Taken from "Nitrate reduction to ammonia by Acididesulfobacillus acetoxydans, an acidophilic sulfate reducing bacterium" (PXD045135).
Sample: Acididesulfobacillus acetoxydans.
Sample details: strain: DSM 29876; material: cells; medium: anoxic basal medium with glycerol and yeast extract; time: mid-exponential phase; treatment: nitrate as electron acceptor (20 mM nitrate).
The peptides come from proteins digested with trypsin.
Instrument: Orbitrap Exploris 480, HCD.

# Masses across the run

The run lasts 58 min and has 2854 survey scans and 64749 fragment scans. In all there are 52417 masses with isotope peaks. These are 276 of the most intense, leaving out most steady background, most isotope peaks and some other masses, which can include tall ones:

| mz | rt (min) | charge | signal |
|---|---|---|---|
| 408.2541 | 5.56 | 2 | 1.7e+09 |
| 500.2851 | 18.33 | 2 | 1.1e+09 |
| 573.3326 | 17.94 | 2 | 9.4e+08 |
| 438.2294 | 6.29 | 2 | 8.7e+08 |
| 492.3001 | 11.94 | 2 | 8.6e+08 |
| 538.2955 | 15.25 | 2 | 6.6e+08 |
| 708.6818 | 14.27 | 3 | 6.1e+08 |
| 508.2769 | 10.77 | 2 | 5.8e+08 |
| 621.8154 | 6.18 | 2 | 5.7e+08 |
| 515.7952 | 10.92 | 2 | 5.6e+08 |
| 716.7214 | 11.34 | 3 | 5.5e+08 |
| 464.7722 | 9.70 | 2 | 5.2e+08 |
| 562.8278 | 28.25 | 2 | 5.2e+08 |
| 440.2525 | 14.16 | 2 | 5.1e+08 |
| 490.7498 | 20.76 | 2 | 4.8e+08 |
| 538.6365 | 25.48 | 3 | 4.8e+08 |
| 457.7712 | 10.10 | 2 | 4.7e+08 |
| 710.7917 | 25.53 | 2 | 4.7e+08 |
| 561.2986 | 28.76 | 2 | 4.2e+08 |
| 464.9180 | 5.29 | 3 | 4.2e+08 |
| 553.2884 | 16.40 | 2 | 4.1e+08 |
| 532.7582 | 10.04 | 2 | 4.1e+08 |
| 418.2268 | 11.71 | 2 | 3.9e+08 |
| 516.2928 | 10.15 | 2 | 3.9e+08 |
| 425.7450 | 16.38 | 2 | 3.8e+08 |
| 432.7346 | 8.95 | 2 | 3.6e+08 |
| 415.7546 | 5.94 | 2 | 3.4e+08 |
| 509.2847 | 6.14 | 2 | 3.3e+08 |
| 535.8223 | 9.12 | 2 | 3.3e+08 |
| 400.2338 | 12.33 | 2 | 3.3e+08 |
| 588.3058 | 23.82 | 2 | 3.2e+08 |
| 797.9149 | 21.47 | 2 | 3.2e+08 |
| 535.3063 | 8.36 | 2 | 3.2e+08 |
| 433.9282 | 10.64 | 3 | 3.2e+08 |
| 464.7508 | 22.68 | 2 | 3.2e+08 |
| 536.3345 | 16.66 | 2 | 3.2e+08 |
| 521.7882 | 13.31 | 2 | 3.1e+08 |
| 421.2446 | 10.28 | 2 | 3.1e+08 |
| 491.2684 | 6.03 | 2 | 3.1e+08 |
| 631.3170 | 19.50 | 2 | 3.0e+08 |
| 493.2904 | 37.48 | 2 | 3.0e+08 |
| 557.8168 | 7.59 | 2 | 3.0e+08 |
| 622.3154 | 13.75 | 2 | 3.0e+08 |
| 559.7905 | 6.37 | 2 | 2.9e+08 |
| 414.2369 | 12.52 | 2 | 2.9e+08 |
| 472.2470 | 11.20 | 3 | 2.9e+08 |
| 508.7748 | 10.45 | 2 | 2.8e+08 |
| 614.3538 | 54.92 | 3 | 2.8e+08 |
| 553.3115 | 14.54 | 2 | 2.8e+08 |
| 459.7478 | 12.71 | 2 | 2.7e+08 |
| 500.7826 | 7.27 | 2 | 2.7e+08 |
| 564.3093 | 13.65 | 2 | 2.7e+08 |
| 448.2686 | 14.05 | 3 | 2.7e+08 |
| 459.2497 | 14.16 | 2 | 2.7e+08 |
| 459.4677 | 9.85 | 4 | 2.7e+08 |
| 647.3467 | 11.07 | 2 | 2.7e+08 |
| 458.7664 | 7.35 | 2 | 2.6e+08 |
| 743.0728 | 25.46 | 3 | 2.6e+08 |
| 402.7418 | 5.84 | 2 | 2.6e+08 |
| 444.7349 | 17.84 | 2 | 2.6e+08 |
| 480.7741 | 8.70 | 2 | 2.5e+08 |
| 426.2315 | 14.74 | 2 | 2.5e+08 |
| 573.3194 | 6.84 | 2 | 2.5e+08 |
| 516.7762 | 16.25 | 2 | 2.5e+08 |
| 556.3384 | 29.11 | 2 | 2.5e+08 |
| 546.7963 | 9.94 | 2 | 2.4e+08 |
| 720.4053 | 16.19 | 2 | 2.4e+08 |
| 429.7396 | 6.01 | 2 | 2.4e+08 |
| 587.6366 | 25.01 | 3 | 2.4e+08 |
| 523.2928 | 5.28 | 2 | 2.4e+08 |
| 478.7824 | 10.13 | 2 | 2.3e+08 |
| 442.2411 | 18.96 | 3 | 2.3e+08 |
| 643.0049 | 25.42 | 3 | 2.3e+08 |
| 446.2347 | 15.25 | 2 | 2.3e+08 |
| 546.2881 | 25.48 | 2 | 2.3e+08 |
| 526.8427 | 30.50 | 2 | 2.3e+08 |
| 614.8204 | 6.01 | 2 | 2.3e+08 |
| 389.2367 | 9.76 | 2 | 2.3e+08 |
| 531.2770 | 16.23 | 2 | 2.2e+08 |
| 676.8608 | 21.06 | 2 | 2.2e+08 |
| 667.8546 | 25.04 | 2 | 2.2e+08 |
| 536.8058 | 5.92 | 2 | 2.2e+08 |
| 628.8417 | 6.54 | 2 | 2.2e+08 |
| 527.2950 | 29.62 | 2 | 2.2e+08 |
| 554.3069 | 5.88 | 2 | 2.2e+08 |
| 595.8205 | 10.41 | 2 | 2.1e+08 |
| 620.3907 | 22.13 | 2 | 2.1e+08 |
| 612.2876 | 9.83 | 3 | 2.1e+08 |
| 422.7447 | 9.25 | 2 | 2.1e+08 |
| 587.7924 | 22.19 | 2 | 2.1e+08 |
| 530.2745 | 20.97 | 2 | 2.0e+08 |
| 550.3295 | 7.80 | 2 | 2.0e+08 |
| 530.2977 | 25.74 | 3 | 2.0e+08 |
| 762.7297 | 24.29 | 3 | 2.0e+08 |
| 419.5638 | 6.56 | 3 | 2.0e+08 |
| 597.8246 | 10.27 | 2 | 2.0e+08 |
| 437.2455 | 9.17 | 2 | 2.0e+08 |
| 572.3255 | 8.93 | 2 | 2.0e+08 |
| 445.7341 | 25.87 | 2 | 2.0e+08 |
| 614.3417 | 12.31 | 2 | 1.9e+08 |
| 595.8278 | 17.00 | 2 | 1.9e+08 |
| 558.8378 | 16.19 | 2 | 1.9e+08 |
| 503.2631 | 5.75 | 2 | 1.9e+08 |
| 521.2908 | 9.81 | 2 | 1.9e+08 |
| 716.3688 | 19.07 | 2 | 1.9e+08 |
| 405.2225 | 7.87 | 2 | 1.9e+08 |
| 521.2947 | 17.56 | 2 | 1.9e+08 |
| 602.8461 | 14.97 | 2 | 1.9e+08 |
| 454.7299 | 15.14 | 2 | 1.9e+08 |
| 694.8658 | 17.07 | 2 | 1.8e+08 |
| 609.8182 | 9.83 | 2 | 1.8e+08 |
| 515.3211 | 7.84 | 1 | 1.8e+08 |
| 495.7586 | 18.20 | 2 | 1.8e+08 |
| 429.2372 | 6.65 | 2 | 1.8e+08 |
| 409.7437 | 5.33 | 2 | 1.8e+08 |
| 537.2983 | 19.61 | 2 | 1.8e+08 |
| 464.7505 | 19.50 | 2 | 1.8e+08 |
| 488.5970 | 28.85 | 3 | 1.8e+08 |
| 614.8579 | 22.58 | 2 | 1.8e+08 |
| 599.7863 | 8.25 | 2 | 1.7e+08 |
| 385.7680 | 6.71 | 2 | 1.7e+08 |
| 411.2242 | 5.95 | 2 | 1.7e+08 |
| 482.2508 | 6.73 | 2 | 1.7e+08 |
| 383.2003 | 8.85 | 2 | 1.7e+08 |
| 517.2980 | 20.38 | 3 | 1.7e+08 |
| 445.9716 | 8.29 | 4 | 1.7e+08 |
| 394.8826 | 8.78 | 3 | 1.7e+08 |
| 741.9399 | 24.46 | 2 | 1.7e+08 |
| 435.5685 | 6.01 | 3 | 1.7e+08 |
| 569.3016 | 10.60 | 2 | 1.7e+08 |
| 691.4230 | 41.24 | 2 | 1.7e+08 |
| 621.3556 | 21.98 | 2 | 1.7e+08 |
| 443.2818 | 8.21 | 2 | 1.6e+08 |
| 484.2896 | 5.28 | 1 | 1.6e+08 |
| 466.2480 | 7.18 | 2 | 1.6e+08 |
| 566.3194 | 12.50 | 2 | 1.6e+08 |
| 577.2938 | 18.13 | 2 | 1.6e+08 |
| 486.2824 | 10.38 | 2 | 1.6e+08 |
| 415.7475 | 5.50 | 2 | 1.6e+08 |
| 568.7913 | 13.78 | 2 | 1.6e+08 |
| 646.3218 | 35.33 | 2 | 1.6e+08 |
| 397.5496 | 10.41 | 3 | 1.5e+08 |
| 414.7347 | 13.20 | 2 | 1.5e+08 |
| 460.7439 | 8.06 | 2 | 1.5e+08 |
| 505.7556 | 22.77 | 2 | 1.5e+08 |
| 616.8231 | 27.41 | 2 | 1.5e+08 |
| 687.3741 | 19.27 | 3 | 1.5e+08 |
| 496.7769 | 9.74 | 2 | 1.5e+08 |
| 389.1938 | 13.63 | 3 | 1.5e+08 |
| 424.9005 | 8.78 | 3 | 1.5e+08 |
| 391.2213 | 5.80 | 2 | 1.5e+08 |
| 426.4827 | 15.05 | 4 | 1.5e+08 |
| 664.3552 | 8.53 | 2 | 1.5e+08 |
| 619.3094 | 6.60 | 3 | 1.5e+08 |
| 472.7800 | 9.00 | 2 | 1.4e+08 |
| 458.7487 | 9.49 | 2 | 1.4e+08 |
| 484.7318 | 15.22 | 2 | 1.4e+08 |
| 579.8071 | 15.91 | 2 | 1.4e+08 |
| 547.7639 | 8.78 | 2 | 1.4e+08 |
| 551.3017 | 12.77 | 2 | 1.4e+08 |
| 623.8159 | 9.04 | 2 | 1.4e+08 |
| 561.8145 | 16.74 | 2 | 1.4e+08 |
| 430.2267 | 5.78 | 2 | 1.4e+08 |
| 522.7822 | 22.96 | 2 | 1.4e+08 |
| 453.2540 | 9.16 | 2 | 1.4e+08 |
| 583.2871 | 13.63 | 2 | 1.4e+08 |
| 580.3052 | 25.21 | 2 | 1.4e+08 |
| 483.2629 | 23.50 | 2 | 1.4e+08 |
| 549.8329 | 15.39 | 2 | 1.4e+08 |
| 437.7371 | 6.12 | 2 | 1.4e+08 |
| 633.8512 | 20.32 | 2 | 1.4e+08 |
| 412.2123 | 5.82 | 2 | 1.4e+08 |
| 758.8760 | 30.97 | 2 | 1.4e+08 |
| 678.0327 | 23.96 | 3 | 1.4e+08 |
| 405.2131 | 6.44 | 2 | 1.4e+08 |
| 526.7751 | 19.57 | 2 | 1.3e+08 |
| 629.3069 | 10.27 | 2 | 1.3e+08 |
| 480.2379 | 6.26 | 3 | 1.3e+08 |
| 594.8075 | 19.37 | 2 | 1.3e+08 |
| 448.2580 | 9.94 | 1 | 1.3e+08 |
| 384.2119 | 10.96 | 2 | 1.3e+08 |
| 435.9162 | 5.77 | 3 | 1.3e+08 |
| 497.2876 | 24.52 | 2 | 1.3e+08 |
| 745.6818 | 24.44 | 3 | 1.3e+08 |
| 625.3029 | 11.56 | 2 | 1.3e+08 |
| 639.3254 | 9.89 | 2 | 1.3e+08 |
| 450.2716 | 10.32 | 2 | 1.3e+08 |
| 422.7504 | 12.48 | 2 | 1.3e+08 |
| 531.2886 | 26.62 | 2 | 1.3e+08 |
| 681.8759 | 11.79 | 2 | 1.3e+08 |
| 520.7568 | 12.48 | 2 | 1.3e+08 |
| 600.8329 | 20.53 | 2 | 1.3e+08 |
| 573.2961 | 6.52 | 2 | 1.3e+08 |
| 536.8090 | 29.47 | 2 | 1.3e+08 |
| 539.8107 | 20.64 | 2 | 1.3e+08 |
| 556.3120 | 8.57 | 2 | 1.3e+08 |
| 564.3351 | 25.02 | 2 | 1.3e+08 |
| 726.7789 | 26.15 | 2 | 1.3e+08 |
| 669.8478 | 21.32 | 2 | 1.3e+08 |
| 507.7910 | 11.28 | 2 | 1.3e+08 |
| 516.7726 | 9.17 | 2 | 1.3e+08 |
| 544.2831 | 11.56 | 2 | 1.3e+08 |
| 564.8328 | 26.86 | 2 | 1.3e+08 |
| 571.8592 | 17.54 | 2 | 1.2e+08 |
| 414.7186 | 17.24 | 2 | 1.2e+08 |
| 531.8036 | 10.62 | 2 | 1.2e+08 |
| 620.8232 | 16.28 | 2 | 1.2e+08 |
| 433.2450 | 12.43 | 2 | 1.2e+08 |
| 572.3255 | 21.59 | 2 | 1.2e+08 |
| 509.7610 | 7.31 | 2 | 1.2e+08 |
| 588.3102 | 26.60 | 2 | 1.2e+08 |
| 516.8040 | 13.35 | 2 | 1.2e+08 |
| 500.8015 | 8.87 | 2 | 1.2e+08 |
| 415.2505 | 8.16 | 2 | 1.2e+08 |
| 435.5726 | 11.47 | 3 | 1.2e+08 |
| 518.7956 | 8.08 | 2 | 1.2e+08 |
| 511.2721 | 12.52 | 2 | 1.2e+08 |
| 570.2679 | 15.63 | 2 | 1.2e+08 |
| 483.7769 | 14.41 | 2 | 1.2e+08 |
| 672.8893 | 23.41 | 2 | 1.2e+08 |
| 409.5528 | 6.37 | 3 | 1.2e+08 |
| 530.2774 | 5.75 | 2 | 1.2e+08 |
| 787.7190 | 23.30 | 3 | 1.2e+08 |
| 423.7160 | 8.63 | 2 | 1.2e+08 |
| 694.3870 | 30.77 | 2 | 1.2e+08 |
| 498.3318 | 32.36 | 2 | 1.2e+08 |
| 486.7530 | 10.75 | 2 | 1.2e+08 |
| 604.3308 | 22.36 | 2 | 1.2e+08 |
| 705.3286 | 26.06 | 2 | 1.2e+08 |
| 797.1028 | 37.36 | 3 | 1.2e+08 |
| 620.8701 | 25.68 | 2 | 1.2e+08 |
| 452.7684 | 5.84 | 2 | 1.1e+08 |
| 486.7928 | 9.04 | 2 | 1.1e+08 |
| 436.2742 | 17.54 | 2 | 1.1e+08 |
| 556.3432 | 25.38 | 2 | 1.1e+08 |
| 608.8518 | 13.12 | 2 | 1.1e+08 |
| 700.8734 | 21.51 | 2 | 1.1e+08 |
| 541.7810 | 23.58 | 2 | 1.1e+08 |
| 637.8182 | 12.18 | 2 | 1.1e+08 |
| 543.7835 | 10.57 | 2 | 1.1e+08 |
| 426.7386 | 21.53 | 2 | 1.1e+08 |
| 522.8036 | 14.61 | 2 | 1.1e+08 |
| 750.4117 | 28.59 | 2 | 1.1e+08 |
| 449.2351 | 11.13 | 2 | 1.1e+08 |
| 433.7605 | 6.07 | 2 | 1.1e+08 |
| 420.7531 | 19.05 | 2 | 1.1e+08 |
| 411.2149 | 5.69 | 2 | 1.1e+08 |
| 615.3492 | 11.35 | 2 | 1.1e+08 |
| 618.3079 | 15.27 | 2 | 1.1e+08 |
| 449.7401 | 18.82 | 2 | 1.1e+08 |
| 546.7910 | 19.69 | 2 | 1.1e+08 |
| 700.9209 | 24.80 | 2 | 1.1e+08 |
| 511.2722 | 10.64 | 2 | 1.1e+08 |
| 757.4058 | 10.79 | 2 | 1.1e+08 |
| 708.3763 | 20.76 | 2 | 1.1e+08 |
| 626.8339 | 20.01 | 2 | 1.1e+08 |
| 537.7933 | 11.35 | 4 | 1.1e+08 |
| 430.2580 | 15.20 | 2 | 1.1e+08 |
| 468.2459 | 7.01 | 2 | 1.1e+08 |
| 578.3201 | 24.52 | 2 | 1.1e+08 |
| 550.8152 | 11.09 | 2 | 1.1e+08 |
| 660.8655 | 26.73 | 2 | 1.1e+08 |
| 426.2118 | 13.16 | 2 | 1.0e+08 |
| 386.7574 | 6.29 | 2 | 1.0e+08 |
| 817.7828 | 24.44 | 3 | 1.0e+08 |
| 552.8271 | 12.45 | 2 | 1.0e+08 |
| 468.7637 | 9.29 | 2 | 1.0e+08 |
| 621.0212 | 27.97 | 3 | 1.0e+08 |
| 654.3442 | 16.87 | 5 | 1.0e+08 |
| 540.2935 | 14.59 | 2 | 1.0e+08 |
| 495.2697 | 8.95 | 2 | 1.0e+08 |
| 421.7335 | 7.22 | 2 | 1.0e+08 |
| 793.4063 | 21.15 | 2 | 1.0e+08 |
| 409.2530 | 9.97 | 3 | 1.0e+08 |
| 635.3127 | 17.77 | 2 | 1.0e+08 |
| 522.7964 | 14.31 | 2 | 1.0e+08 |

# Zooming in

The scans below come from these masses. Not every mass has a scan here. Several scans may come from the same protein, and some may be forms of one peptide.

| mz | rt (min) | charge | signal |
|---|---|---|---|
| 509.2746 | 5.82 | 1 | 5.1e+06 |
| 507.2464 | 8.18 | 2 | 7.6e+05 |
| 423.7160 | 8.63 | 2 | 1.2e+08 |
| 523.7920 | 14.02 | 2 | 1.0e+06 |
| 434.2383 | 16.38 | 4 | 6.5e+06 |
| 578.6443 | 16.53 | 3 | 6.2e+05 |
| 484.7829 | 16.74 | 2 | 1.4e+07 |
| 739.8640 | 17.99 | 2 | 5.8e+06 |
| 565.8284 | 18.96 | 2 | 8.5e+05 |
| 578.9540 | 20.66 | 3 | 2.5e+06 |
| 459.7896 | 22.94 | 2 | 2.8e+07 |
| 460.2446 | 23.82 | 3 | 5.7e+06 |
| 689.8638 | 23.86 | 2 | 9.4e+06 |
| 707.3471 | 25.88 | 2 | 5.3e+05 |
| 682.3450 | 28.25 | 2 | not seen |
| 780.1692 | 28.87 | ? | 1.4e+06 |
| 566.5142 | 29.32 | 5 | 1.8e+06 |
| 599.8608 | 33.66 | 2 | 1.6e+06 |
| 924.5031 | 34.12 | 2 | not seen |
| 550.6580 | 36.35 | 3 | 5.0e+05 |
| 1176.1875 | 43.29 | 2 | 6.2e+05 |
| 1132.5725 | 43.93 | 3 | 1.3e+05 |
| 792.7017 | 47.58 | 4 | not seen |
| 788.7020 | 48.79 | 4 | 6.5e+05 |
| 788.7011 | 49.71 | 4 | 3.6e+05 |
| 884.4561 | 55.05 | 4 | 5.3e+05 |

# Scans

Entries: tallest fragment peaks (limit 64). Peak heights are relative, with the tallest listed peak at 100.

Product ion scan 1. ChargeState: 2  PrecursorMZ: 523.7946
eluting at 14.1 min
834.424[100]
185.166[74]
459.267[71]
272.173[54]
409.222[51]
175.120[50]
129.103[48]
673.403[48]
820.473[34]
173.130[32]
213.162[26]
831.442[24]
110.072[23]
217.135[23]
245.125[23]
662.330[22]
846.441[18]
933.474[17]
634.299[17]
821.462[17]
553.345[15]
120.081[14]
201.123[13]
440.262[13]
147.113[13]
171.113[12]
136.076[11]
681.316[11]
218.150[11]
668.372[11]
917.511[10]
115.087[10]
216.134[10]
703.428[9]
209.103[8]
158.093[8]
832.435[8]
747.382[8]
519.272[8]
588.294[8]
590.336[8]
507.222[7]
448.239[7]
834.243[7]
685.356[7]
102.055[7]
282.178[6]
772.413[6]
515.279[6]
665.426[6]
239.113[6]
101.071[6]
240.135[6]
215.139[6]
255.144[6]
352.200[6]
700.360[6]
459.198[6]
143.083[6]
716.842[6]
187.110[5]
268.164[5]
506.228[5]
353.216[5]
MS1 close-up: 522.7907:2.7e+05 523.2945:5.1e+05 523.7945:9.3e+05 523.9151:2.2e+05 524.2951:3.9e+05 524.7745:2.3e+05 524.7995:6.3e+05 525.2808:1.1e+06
ID: IVSLDATEAK (99%)
From: Aldehyde oxidase and xanthine dehydrogenase, a/b hammerhead domain protein (DEACI_1361, A0A8S0VWM6)
Fragment annotation: 102.06 immonium E, 129.10 y1-H2O, 147.11 y1, 185.17 a2, 201.12 y2-NH3, 213.16 b2, 218.15 y2, 282.18 b3-H2O, 448.24 y4, 515.28 prec-NH3²⁺, 519.27 y5, 634.30 y6, 747.38 y7, 834.42 y8, 933.47 y9

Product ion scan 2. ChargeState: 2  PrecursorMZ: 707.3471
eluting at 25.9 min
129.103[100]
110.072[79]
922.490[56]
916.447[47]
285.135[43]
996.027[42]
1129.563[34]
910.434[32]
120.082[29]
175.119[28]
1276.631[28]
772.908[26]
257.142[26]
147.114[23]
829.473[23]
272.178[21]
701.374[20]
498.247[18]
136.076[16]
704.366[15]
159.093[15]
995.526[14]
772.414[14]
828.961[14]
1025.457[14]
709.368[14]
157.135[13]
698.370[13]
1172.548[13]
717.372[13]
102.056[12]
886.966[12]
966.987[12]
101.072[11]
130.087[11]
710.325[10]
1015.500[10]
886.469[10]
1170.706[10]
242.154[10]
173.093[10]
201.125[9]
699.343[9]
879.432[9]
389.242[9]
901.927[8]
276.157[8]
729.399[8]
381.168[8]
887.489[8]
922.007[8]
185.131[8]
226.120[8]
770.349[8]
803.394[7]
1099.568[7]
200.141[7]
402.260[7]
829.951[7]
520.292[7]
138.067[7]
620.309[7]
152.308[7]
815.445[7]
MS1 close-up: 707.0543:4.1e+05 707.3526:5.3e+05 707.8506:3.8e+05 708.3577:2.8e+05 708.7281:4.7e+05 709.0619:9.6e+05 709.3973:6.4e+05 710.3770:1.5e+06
ID: HFNVPDWELEK (99%)
From: Winged helix-turn-helix DNA-binding domain protein (DEACI_2114, A0A8S0XDA1)
Fragment annotation: 102.06 immonium E, 110.07 immonium H, 120.08 immonium F, 129.10 y1-H2O, 130.09 y1-NH3, 147.11 y1, 159.09 immonium W, 257.14 a2, 276.16 y2, 285.14 b2, 381.17 b3-H2O, 389.24 y3, 498.25 b4, 704.37 y5, 710.33 b6, 916.45 y7, 1025.46 b8, 1129.56 y9, 1276.63 y10

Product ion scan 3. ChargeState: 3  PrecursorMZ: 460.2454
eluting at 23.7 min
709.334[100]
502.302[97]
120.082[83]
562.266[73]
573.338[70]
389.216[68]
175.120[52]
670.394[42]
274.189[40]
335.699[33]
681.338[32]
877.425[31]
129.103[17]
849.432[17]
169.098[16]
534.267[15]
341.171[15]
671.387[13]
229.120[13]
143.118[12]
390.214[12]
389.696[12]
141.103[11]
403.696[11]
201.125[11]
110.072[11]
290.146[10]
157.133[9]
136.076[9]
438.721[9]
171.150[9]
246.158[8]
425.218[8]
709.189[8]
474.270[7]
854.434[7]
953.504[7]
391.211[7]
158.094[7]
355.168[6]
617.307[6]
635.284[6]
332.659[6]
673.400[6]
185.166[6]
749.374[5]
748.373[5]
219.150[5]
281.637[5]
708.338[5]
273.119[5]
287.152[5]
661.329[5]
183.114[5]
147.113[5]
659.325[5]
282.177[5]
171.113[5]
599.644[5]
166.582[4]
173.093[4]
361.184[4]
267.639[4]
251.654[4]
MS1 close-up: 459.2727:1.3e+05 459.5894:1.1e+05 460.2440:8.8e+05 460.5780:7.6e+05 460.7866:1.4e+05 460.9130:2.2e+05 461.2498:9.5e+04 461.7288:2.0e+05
ID: FREEFPAIVDR (99%)
From: CO-methylating acetyl-CoA synthase (DEACI_1304, A0A8S0WGF2)
Fragment annotation: 120.08 immonium F, 141.10 int PA-CO, 158.09 y1-NH3, 169.10 int PA, 175.12 y1, 251.65 y4²⁺, 273.12 y2-NH3, 281.64 b4²⁺, 287.15 b2-NH3, 290.15 y2, 335.70 y6²⁺, 355.17 b5²⁺, 389.22 y3, 403.70 b6²⁺, 502.30 y4, 534.27 a4, 562.27 b4, 573.34 y5, 670.39 y6, 681.34 a5, 709.33 b5, 849.43 a7, 877.43 b7

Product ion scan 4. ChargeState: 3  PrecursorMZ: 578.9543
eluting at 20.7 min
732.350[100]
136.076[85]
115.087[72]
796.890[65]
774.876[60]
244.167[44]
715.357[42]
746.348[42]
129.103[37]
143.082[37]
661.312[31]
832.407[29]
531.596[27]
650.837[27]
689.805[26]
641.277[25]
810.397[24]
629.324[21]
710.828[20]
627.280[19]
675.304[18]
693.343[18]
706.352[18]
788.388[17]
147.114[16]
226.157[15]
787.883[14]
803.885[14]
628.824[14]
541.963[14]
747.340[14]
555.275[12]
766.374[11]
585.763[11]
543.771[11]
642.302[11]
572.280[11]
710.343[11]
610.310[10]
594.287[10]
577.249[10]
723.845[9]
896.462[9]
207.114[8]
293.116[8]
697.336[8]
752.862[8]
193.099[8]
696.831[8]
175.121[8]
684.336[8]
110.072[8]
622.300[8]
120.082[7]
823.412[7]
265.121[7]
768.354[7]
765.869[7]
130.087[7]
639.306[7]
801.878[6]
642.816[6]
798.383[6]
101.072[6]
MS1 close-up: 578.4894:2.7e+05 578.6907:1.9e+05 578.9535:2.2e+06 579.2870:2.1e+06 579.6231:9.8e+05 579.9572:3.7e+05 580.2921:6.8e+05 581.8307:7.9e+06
ID: unidentified

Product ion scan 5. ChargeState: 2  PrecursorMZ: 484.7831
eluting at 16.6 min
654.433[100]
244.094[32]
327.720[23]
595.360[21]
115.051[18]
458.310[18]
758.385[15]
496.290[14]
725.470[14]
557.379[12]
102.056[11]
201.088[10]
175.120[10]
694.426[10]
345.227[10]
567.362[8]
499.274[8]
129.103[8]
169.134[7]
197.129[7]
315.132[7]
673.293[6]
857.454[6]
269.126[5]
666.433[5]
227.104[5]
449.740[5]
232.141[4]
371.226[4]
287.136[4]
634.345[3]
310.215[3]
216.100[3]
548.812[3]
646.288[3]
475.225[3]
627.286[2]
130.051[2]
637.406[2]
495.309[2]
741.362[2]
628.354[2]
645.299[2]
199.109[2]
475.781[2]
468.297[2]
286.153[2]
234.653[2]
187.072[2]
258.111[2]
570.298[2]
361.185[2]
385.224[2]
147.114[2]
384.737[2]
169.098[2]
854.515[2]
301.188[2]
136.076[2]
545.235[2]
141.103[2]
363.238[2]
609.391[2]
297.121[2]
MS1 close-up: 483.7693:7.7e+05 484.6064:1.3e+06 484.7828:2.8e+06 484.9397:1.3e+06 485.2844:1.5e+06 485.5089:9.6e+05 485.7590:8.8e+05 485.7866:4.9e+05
ID: GGEAPVILGR (99%)
From: Phosphoribosylformylglycinamidine cyclo-ligase (purM, A0A8S0WXI0)
Fragment annotation: 102.06 immonium E, 115.05 b2, 141.10 int AP-CO, 169.10 int AP, 169.13 int PV-CO, 175.12 y1, 187.07 int GE, 197.13 int PV, 201.09 int EA, 216.10 a3, 232.14 y2, 244.09 b3, 258.11 int GEA, 287.14 a4, 297.12 b4-H2O, 310.22 int PVI, 315.13 b4, 327.72 y6²⁺, 345.23 y3, 363.24 y7²⁺, 458.31 y4, 475.78 prec-H2O²⁺, 557.38 y5, 637.41 y6-NH3, 654.43 y6, 725.47 y7, 854.52 y8

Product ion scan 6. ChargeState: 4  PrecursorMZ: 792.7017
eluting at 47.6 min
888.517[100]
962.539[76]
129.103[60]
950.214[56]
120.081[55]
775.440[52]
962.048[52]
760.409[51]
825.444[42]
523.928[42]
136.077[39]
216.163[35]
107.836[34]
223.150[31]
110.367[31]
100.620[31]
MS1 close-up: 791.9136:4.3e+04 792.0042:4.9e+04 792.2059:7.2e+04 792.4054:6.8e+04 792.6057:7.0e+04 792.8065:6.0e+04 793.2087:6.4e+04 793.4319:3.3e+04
ID: KIM[Oxidation]APYPLTTIFPELGEPLGEVLLRPTR (60%) or another sequence or form (40%)
From: Phosphoribosylformylglycinamidine cyclo-ligase (purM, A0A8S0WXI0), if the peptide is right
Fragment annotation: 120.08 immonium F, 136.08 immonium Y, 888.52 y16²⁺, 962.05 y17²⁺

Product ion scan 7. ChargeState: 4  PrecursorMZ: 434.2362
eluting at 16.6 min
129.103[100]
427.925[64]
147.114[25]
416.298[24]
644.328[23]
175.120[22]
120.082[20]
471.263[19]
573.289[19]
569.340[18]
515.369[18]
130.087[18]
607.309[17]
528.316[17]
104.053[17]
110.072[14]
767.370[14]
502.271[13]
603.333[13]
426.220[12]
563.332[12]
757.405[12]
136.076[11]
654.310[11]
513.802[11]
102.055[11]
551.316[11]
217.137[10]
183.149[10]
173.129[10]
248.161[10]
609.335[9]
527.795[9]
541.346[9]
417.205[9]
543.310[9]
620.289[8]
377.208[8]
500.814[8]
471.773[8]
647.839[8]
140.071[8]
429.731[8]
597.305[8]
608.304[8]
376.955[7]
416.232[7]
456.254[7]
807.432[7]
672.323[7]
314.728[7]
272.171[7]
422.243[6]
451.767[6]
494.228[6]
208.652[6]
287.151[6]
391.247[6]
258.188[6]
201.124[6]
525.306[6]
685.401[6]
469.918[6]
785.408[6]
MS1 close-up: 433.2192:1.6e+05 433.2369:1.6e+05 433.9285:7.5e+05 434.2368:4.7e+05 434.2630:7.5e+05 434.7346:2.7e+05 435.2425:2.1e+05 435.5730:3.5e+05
ID: QTPLTKEEFDEIKR (99%)
From: HD domain protein (DEACI_2446, A0A8S0XXI8)
Fragment annotation: 102.06 immonium E, 120.08 immonium F, 175.12 y1, 208.65 y3²⁺, 376.96 y12⁴⁺, 377.21 y12⁴⁺ 13C, 416.30 y3, 422.24 b4-H2O, 429.73 prec-H2O⁴⁺, 469.92 y11³⁺, 502.27 y12³⁺, 528.32 y4-NH3, 597.31 y9²⁺, 647.84 y10²⁺, 807.43 y6

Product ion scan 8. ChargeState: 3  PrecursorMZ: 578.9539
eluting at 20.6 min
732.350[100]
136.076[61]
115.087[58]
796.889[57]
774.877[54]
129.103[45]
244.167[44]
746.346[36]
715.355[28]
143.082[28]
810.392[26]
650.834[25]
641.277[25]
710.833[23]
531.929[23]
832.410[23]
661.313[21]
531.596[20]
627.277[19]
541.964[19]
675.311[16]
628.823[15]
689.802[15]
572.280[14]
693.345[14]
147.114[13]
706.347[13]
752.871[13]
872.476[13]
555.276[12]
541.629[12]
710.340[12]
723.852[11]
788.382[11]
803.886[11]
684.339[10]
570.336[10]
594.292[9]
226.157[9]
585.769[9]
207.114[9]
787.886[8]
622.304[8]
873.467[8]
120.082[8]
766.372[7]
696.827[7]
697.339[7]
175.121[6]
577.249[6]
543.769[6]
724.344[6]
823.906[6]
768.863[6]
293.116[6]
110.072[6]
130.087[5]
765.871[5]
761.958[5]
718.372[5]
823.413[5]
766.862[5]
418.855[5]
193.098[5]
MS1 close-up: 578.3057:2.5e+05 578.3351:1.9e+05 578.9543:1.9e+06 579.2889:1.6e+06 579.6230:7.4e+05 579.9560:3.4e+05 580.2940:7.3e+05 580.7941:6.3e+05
ID: no reliable match

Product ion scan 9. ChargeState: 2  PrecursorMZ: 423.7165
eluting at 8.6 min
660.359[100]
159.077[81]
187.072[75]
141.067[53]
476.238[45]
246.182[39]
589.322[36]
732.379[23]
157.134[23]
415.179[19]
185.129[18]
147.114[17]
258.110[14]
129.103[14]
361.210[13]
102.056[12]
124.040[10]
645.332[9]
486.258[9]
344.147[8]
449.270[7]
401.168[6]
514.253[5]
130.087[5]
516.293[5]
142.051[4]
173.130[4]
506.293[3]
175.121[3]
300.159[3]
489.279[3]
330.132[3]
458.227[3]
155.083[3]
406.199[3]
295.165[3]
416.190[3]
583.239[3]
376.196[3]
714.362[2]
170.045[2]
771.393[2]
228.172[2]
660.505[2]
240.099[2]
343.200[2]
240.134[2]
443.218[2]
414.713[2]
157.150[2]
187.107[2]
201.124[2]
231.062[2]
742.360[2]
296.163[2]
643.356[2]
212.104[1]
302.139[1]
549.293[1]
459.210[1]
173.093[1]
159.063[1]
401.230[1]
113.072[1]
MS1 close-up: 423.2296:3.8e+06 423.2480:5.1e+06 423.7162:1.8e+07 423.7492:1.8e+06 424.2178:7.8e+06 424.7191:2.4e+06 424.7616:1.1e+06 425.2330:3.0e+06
ID: GEAIDDVK (99%)
From: CO-methylating acetyl-CoA synthase (DEACI_1304, A0A8S0WGF2)
Fragment annotation: 102.06 immonium E, 129.10 y1-H2O, 130.09 y1-NH3, 147.11 y1, 157.13 int AI-CO, 159.08 a2, 185.13 int AI, 187.07 b2, 228.17 y2-H2O, 231.06 int DD, 240.10 b3-H2O, 246.18 y2, 258.11 b3, 295.17 y5²⁺, 300.16 int AID, 330.13 int DDV, 343.20 y3-H2O, 344.15 int IDD, 361.21 y3, 414.71 prec-H2O²⁺, 443.22 int IDDV, 458.23 y4-H2O, 459.21 y4-NH3, 476.24 y4, 583.24 b6-H2O, 589.32 y5, 660.36 y6, 771.39 y7-H2O

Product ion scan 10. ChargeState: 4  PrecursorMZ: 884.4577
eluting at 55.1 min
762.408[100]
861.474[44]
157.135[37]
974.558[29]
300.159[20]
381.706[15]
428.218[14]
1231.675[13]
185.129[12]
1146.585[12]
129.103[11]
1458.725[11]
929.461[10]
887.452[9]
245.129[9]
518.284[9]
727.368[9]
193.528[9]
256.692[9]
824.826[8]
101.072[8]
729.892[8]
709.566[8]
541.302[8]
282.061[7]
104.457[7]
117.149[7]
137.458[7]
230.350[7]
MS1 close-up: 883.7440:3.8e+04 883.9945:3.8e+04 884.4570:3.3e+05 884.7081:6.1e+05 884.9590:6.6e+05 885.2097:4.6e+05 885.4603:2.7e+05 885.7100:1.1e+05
ID: AIDAGLGEDFIDKIADETVGTTAEQIVPFLEEK (90%)
From: CO-methylating acetyl-CoA synthase (DEACI_1304, A0A8S0WGF2)
Fragment annotation: 101.07 immonium Q, 129.10 y1-H2O, 157.14 a2, 185.13 b2, 245.13 int PF, 300.16 b3, 381.71 y6²⁺, 428.22 b5, 518.28 y4, 541.30 b6, 727.37 b8, 729.89 b14²⁺, 762.41 y6, 861.47 y7, 887.45 b17²⁺, 929.46 b18-NH3²⁺, 974.56 y8, 1231.68 y10, 1458.73 b14

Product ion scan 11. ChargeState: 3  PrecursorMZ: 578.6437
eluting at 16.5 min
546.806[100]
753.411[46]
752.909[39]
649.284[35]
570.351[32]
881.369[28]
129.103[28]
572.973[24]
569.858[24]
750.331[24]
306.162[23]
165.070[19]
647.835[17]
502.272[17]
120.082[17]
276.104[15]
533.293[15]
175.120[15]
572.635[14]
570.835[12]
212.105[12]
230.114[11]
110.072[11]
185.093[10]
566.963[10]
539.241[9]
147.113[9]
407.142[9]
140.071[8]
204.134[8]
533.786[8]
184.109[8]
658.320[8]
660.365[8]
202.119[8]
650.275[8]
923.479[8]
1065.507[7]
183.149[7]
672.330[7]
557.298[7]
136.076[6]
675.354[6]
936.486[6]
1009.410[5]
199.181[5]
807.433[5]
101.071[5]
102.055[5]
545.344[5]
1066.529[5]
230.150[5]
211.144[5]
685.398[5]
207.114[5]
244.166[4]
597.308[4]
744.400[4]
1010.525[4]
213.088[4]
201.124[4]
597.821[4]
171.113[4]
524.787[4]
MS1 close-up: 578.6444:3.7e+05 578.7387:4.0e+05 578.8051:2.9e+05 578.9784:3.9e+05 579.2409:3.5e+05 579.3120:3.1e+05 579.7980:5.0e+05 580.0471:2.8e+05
The same neutral mass as scan 7, at another charge and at about the same time. Recurring here: that scan's y1, y6, y9²⁺, y10²⁺ and y12³⁺.
ID: QTPLTKEEFDEIKR (99%)
From: HD domain protein (DEACI_2446, A0A8S0XXI8)
Fragment annotation: 101.07 a1, 102.06 immonium E, 120.08 immonium F, 175.12 y1, 202.12 a2, 212.11 b2-H2O, 213.09 b2-NH3, 230.11 b2, 502.27 y12³⁺, 545.34 y4, 572.64 prec-H2O³⁺, 572.97 prec-NH3³⁺, 597.31 y9²⁺, 647.84 y10²⁺, 660.37 y5, 744.40 y12-NH3²⁺, 752.91 y12²⁺, 753.41 y12²⁺ 13C, 807.43 y6, 936.49 y7, 1065.51 y8
Probable co-eluting peptide: M[Oxidation]QMTPMDMR (2+, m/z 578.74): 306.16 y2, 407.14 b3, 649.28 y5, 750.33 y6, 881.37 y7

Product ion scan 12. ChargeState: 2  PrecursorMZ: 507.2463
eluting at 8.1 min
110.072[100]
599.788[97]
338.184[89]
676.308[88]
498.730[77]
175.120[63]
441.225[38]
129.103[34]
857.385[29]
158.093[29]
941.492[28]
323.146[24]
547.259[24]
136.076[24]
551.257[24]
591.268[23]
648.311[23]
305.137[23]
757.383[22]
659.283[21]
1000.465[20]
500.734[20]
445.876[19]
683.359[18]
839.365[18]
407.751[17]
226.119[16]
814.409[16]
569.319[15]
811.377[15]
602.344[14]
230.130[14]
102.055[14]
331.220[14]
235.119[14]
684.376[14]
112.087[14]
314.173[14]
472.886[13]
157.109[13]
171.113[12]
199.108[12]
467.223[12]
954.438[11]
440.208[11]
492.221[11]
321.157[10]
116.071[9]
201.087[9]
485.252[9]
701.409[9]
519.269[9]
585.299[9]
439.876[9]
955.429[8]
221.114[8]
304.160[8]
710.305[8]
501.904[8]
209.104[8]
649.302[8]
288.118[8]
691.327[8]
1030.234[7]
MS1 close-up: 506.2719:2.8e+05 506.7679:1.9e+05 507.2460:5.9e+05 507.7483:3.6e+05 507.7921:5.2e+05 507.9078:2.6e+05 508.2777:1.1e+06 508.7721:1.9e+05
ID: RFNEEYR (99%)
From: Uncharacterized protein (DEACI_2983, A0A8S0W938)
Fragment annotation: 102.06 immonium E, 112.09 immonium R-NH3, 136.08 immonium Y, 157.11 y1-H2O, 158.09 y1-NH3, 175.12 y1, 321.16 y2-NH3, 338.18 y2, 467.22 y3, 498.73 prec-NH3²⁺, 519.27 a4, 547.26 b4, 648.31 a5, 659.28 b5-NH3, 676.31 b5, 710.31 y5, 811.38 a6, 839.37 b6, 857.39 y6

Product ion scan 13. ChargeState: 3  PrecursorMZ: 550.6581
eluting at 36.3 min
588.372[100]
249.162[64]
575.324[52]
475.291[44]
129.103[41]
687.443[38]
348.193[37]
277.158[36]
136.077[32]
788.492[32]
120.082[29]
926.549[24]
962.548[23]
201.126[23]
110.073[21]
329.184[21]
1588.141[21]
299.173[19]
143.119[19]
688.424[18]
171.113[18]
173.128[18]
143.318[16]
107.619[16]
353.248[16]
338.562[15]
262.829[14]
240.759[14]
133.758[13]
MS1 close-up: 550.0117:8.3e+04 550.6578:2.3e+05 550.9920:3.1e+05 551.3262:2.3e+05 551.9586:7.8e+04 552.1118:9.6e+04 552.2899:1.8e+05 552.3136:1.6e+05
ID: IYAVGALSSTVISQLK (99%)
From: Carboxypeptidase, regulatory domain protein (DEACI_0243, A0A8S0XUP0)
Fragment annotation: 129.10 y1-H2O, 136.08 immonium Y, 143.12 int AV-CO, 171.11 int AV, 173.13 int LS-CO, 201.13 int LS, 249.16 a2, 277.16 b2, 299.17 int AVGA, 329.18 int ISQ, 348.19 b3, 475.29 y4, 575.32 b6, 588.37 y5, 687.44 y6, 788.49 y7, 962.55 y9

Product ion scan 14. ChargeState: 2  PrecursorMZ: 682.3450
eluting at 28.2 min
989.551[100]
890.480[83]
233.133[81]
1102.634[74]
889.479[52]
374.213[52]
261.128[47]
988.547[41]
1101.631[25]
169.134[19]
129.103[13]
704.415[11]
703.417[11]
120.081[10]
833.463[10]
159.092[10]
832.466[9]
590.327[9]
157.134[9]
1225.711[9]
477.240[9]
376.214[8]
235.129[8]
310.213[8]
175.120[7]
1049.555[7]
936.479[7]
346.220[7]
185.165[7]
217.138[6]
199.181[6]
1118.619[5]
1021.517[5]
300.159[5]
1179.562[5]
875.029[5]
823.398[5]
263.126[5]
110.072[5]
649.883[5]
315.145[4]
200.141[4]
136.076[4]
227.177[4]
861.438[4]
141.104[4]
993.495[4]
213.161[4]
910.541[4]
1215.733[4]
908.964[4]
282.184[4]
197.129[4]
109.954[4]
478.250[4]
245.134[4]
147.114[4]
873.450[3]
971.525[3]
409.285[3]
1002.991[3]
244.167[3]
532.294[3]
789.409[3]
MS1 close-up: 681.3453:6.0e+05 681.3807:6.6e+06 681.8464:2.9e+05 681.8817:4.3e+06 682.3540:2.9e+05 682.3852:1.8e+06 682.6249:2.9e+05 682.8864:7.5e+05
ID: AIDAGLGEDFIDK (90%)
From: CO-methylating acetyl-CoA synthase (DEACI_1304, A0A8S0WGF2)
Fragment annotation: 120.08 immonium F, 129.10 y1-H2O, 147.11 y1, 157.13 a2, 300.16 b3, 823.40 y7, 936.48 y8, 993.50 y9, 1179.56 y11

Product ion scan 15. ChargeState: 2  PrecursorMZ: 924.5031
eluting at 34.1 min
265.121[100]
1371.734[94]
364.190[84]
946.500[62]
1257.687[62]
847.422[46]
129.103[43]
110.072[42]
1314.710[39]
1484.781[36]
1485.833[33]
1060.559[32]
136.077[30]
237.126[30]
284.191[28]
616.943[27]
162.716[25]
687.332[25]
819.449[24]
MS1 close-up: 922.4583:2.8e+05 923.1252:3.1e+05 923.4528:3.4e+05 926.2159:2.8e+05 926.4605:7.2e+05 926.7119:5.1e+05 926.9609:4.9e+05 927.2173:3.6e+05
ID: TYVLGGPTLVQDISGATR (90%)
From: Carboxypeptidase, regulatory domain protein (DEACI_0243, A0A8S0XUP0)
Fragment annotation: 136.08 immonium Y, 237.13 a2, 265.12 b2, 364.19 b3, 847.42 y8, 946.50 y9, 1257.69 y12, 1314.71 y13, 1371.73 y14, 1484.78 b15-NH3

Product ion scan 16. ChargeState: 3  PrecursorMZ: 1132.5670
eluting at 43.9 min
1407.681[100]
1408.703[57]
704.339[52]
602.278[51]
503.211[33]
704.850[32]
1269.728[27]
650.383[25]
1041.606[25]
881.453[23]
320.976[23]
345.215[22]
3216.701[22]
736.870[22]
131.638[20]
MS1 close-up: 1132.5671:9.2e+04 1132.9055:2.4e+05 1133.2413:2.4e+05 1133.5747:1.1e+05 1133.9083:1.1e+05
ID: MQWGVPGTLVLSPIYTSSAPDSLNFSSSGAPTK (60%) or another sequence or form (40%)
From: Carboxypeptidase, regulatory domain protein (DEACI_0243, A0A8S0XUP0), if the peptide is right
Fragment annotation: 345.22 y3, 503.21 b4, 602.28 b5, 704.34 y14²⁺, 1407.68 y14

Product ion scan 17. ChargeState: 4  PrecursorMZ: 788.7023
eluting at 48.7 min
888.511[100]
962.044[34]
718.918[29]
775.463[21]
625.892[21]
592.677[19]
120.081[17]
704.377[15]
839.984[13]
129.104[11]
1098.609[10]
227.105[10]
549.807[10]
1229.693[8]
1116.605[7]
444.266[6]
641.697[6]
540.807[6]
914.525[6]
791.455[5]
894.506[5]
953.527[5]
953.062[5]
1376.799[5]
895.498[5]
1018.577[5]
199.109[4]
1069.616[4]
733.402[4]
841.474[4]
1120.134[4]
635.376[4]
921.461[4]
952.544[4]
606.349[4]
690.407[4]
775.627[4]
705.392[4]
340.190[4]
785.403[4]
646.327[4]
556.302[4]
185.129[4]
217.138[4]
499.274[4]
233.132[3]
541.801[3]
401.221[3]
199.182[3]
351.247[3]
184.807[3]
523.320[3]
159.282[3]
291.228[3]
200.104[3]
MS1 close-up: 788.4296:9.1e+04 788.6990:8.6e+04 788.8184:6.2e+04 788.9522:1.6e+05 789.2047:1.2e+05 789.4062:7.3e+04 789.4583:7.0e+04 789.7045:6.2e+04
ID: KIMAPYPLTTIFPELGEPLGEVLLRPTR (90%)
From: Phosphoribosylformylglycinamidine cyclo-ligase (purM, A0A8S0WXI0)
Fragment annotation: 120.08 immonium F, 199.11 int PT, 227.11 int PE, 340.19 int PEL, 401.22 b7²⁺, 444.27 b4, 549.81 b10-H2O²⁺, 592.68 y16³⁺, 606.35 b11-H2O²⁺, 625.89 y11²⁺, 641.70 y17³⁺, 690.41 y12²⁺, 704.38 b6, 718.92 y13²⁺, 775.46 y14²⁺, 839.98 y15²⁺, 888.51 y16²⁺, 914.53 b8, 953.53 y17-NH3²⁺, 962.04 y17²⁺, 1018.58 y18²⁺, 1098.61 b10-H2O, 1116.61 b10, 1229.69 b11

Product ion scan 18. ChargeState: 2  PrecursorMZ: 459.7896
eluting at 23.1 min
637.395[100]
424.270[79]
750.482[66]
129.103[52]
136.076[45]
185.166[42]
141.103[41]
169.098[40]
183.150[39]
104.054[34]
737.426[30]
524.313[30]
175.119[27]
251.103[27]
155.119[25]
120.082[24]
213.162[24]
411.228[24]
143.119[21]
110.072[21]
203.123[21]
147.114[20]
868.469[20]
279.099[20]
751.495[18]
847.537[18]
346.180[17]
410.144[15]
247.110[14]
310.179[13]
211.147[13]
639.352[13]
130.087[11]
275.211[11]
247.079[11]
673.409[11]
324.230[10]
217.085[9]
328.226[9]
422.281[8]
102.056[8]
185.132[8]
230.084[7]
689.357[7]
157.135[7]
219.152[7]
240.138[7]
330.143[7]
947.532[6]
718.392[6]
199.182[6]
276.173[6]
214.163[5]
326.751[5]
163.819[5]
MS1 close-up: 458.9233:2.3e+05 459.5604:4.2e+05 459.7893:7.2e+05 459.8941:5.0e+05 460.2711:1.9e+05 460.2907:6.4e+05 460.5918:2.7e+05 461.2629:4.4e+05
ID: APILLTYK (99%)
From: Carboxypeptidase, regulatory domain protein (DEACI_0243, A0A8S0XUP0)
Fragment annotation: 129.10 y1-H2O, 130.09 y1-NH3, 136.08 immonium Y, 141.10 a2, 147.11 y1, 169.10 b2, 183.15 int PI-CO, 211.15 int PI, 310.18 y2, 324.23 int PIL, 328.23 int LLT, 411.23 y3, 424.27 y7²⁺, 524.31 y4, 637.40 y5, 750.48 y6, 847.54 y7

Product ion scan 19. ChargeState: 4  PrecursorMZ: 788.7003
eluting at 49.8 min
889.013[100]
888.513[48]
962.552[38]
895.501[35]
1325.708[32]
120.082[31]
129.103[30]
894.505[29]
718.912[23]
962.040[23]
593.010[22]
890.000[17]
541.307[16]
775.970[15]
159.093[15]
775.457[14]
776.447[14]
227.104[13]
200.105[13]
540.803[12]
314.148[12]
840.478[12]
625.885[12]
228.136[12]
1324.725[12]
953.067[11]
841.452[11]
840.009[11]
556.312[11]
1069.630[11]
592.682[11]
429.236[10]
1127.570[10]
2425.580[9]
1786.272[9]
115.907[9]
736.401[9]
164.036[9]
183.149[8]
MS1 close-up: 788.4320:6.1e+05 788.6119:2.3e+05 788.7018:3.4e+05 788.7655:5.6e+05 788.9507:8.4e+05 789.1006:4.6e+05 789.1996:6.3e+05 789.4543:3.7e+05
The same precursor as scan 17. The peaks in common include scan 17's y11²⁺, y13²⁺, y14²⁺, y16²⁺, y16³⁺ and y17²⁺.
ID: KIMAPYPLTTIFPELGEPLGEVLLRPTR (60%) or another sequence or form (40%)
From: Phosphoribosylformylglycinamidine cyclo-ligase (purM, A0A8S0WXI0), if the peptide is right
Fragment annotation: 120.08 immonium F, 541.31 b5, 592.68 y16³⁺, 625.89 y11²⁺, 718.91 y13²⁺, 775.46 y14²⁺, 888.51 y16²⁺, 889.01 y16²⁺ 13C, 962.04 y17²⁺

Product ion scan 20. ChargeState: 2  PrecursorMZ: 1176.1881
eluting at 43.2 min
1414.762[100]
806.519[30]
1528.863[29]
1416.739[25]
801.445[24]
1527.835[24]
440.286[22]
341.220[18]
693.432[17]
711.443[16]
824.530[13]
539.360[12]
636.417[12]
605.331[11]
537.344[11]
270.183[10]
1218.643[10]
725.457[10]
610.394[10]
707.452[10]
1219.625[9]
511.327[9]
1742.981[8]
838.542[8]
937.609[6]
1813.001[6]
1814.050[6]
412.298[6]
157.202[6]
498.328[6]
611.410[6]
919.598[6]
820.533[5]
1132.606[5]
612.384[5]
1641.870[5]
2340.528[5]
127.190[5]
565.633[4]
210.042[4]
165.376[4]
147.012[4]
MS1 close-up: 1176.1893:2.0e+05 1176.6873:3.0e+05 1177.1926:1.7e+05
ID: GLVAVVATLLPVSGATTPVSGQSVK (90%)
From: Carboxypeptidase, regulatory domain protein (DEACI_0243, A0A8S0XUP0)
Fragment annotation: 270.18 b3, 341.22 b4, 440.29 b5, 539.36 b6, 605.33 y6, 610.39 b7, 693.43 b8-H2O, 711.44 b8, 801.45 y8, 806.52 b9-H2O, 824.53 b9, 919.60 b10-H2O, 937.61 b10, 1218.64 y13, 1414.76 y15, 1527.84 y16, 1813.00 y19

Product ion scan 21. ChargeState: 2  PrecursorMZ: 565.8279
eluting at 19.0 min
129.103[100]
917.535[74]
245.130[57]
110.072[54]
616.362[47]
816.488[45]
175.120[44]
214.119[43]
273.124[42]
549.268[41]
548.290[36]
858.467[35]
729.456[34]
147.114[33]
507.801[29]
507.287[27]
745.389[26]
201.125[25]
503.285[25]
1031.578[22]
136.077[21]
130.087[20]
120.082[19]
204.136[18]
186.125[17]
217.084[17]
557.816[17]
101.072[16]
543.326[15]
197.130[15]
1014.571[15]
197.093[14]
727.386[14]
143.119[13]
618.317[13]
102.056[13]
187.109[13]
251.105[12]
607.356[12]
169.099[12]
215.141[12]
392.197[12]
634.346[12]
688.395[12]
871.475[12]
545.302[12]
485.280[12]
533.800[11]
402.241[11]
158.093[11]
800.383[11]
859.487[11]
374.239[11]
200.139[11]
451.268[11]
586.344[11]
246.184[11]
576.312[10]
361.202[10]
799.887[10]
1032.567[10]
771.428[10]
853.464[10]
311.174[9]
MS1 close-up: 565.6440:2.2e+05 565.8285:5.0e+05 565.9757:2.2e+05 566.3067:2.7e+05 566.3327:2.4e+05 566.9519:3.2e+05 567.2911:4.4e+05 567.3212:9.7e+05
ID: VNTSLIEQVK (99%)
From: Hydrogenase assembly chaperone, conserved site (DEACI_0830, A0A8S0W1Z8)
Fragment annotation: 101.07 immonium Q, 102.06 immonium E, 129.10 y1-H2O, 130.09 y1-NH3, 147.11 y1, 186.13 a2, 197.09 b2-NH3, 214.12 b2, 246.18 y2, 374.24 y3, 485.28 y4-H2O, 503.29 y4, 507.29 y9-H2O²⁺, 616.36 y5, 729.46 y6, 816.49 y7, 917.54 y8, 1031.58 y9

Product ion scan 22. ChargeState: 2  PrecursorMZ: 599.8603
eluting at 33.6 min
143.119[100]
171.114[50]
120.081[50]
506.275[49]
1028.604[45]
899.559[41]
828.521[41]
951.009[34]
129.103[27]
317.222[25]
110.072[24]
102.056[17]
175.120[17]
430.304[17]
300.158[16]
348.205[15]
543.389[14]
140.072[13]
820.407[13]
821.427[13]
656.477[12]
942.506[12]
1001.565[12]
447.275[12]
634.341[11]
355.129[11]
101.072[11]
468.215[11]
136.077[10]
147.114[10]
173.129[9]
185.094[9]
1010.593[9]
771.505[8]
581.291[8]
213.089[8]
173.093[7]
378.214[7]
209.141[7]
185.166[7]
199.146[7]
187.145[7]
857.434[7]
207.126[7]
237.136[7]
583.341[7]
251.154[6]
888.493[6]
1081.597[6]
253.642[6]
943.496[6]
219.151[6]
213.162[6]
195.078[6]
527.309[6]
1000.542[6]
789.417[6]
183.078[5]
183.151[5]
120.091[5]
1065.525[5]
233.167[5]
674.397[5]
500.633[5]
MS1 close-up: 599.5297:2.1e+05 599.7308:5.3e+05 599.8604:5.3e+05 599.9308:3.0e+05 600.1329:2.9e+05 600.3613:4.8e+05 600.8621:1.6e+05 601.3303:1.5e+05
ID: GIEAGDLLIGLK (99%)
From: Phosphoribosylformylglycinamidine cyclo-ligase (purM, A0A8S0WXI0)
Fragment annotation: 102.06 immonium E, 129.10 y1-H2O, 143.12 a2, 147.11 y1, 171.11 b2, 300.16 b3, 317.22 y3, 430.30 y4, 543.39 y5, 656.48 y6, 771.51 y7, 828.52 y8, 899.56 y9, 1010.59 y10-H2O, 1028.60 y10

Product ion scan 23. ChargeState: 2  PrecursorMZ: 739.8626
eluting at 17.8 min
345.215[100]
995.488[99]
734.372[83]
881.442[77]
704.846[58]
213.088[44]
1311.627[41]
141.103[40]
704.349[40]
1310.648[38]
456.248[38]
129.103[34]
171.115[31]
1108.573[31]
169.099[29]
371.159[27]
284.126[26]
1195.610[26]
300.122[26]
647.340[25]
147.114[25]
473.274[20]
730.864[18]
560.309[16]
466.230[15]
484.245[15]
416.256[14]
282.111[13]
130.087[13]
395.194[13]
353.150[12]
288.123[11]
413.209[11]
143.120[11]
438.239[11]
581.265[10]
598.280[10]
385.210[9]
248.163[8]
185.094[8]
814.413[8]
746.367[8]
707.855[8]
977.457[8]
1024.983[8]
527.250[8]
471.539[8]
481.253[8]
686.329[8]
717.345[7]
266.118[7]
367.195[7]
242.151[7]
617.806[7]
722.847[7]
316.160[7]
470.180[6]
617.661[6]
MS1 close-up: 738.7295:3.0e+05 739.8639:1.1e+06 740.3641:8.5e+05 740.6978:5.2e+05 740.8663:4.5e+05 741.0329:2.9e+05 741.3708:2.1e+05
ID: APDSLNFSSSGAPTK (99%)
From: Carboxypeptidase, regulatory domain protein (DEACI_0243, A0A8S0XUP0)
Fragment annotation: 129.10 y1-H2O, 130.09 y1-NH3, 141.10 a2, 147.11 y1, 169.10 b2, 185.09 int PD-CO, 213.09 int PD, 248.16 y2, 266.12 b3-H2O, 282.11 int PDS-H2O, 284.13 b3, 300.12 int PDS, 345.22 y3, 353.15 b4-H2O, 371.16 b4, 413.21 int PDSL, 416.26 y4, 456.25 y5-NH3, 466.23 b5-H2O, 473.27 y5, 484.25 b5, 527.25 int PDSLN, 560.31 y6, 581.27 b6-NH3, 598.28 b6, 647.34 y7, 704.35 y14²⁺, 704.85 y14²⁺ 13C, 717.35 y8-NH3, 730.86 prec-H2O²⁺, 734.37 y8, 881.44 y9, 995.49 y10, 1108.57 y11, 1195.61 y12, 1310.65 y13

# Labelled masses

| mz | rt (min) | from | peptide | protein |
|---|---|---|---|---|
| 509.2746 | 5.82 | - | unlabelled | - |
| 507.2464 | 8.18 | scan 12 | RFNEEYR | Uncharacterized protein (A0A8S0W938) |
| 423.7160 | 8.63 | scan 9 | GEAIDDVK | CO-methylating acetyl-CoA synthase (A0A8S0WGF2) |
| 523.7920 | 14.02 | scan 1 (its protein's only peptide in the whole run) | IVSLDATEAK | Aldehyde oxidase and xanthine dehydrogenase, a/b hammerhead domain protein (A0A8S0VWM6) (rests on one peptide) |
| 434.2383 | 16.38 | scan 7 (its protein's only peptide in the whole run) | QTPLTKEEFDEIKR | HD domain protein (A0A8S0XXI8) (rests on one peptide) |
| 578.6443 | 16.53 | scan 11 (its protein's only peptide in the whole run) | QTPLTKEEFDEIKR | HD domain protein (A0A8S0XXI8) (rests on one peptide) |
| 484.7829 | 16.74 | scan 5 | GGEAPVILGR | purM |
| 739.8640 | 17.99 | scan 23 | APDSLNFSSSGAPTK | Carboxypeptidase, regulatory domain protein (A0A8S0XUP0) |
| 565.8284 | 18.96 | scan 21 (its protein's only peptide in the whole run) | VNTSLIEQVK | Hydrogenase assembly chaperone, conserved site (A0A8S0W1Z8) (rests on one peptide) |
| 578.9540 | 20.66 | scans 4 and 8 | unlabelled | - |
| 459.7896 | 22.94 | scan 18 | APILLTYK | Carboxypeptidase, regulatory domain protein (A0A8S0XUP0) |
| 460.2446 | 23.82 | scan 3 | FREEFPAIVDR | CO-methylating acetyl-CoA synthase (A0A8S0WGF2) |
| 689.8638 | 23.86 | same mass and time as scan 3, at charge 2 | FREEFPAIVDR | CO-methylating acetyl-CoA synthase (A0A8S0WGF2) |
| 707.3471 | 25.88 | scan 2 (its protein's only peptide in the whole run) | HFNVPDWELEK | Winged helix-turn-helix DNA-binding domain protein (A0A8S0XDA1) (rests on one peptide) |
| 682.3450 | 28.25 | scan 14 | AIDAGLGEDFIDK | CO-methylating acetyl-CoA synthase (A0A8S0WGF2) |
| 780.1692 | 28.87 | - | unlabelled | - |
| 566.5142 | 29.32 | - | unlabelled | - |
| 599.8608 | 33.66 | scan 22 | GIEAGDLLIGLK | purM |
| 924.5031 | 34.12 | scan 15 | TYVLGGPTLVQDISGATR | Carboxypeptidase, regulatory domain protein (A0A8S0XUP0) |
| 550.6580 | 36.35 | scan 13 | IYAVGALSSTVISQLK | Carboxypeptidase, regulatory domain protein (A0A8S0XUP0) |
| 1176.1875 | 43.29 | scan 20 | GLVAVVATLLPVSGATTPVSGQSVK | Carboxypeptidase, regulatory domain protein (A0A8S0XUP0) |
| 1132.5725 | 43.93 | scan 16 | MQWGVPGTLVLSPIYTSSAPDSLNFSSSGAPTK (uncertain) | Carboxypeptidase, regulatory domain protein (A0A8S0XUP0), if the peptide is right |
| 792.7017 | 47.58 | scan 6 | KIM[Oxidation]APYPLTTIFPELGEPLGEVLLRPTR (uncertain) | purM, if the peptide is right |
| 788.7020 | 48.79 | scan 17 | KIMAPYPLTTIFPELGEPLGEVLLRPTR | purM |
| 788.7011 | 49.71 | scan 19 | KIMAPYPLTTIFPELGEPLGEVLLRPTR (uncertain) | purM, if the peptide is right |
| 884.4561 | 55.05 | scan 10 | AIDAGLGEDFIDKIADETVGTTAEQIVPFLEEK | CO-methylating acetyl-CoA synthase (A0A8S0WGF2) |

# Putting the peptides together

- Scans 3, 9, 10 and 14: 4 peptides of CO-methylating acetyl-CoA synthase (DEACI_1304, A0A8S0WGF2). These scans cover residues 449-459, 551-558 and 683-715 of its 726 residues.
- Scans 5, 17 and 22: 3 peptides of Phosphoribosylformylglycinamidine cyclo-ligase (purM, A0A8S0WXI0). These scans cover residues 171-182, 196-223 and 319-328 of its 338 residues. Scans 6 and 19 may belong here too.
- Scans 13, 15, 18, 20 and 23: 5 peptides of Carboxypeptidase, regulatory domain protein (DEACI_0243, A0A8S0XUP0). These scans cover residues 85-92, 111-126, 203-220 and 476-515 of its 1432 residues. Scan 16 may belong here too.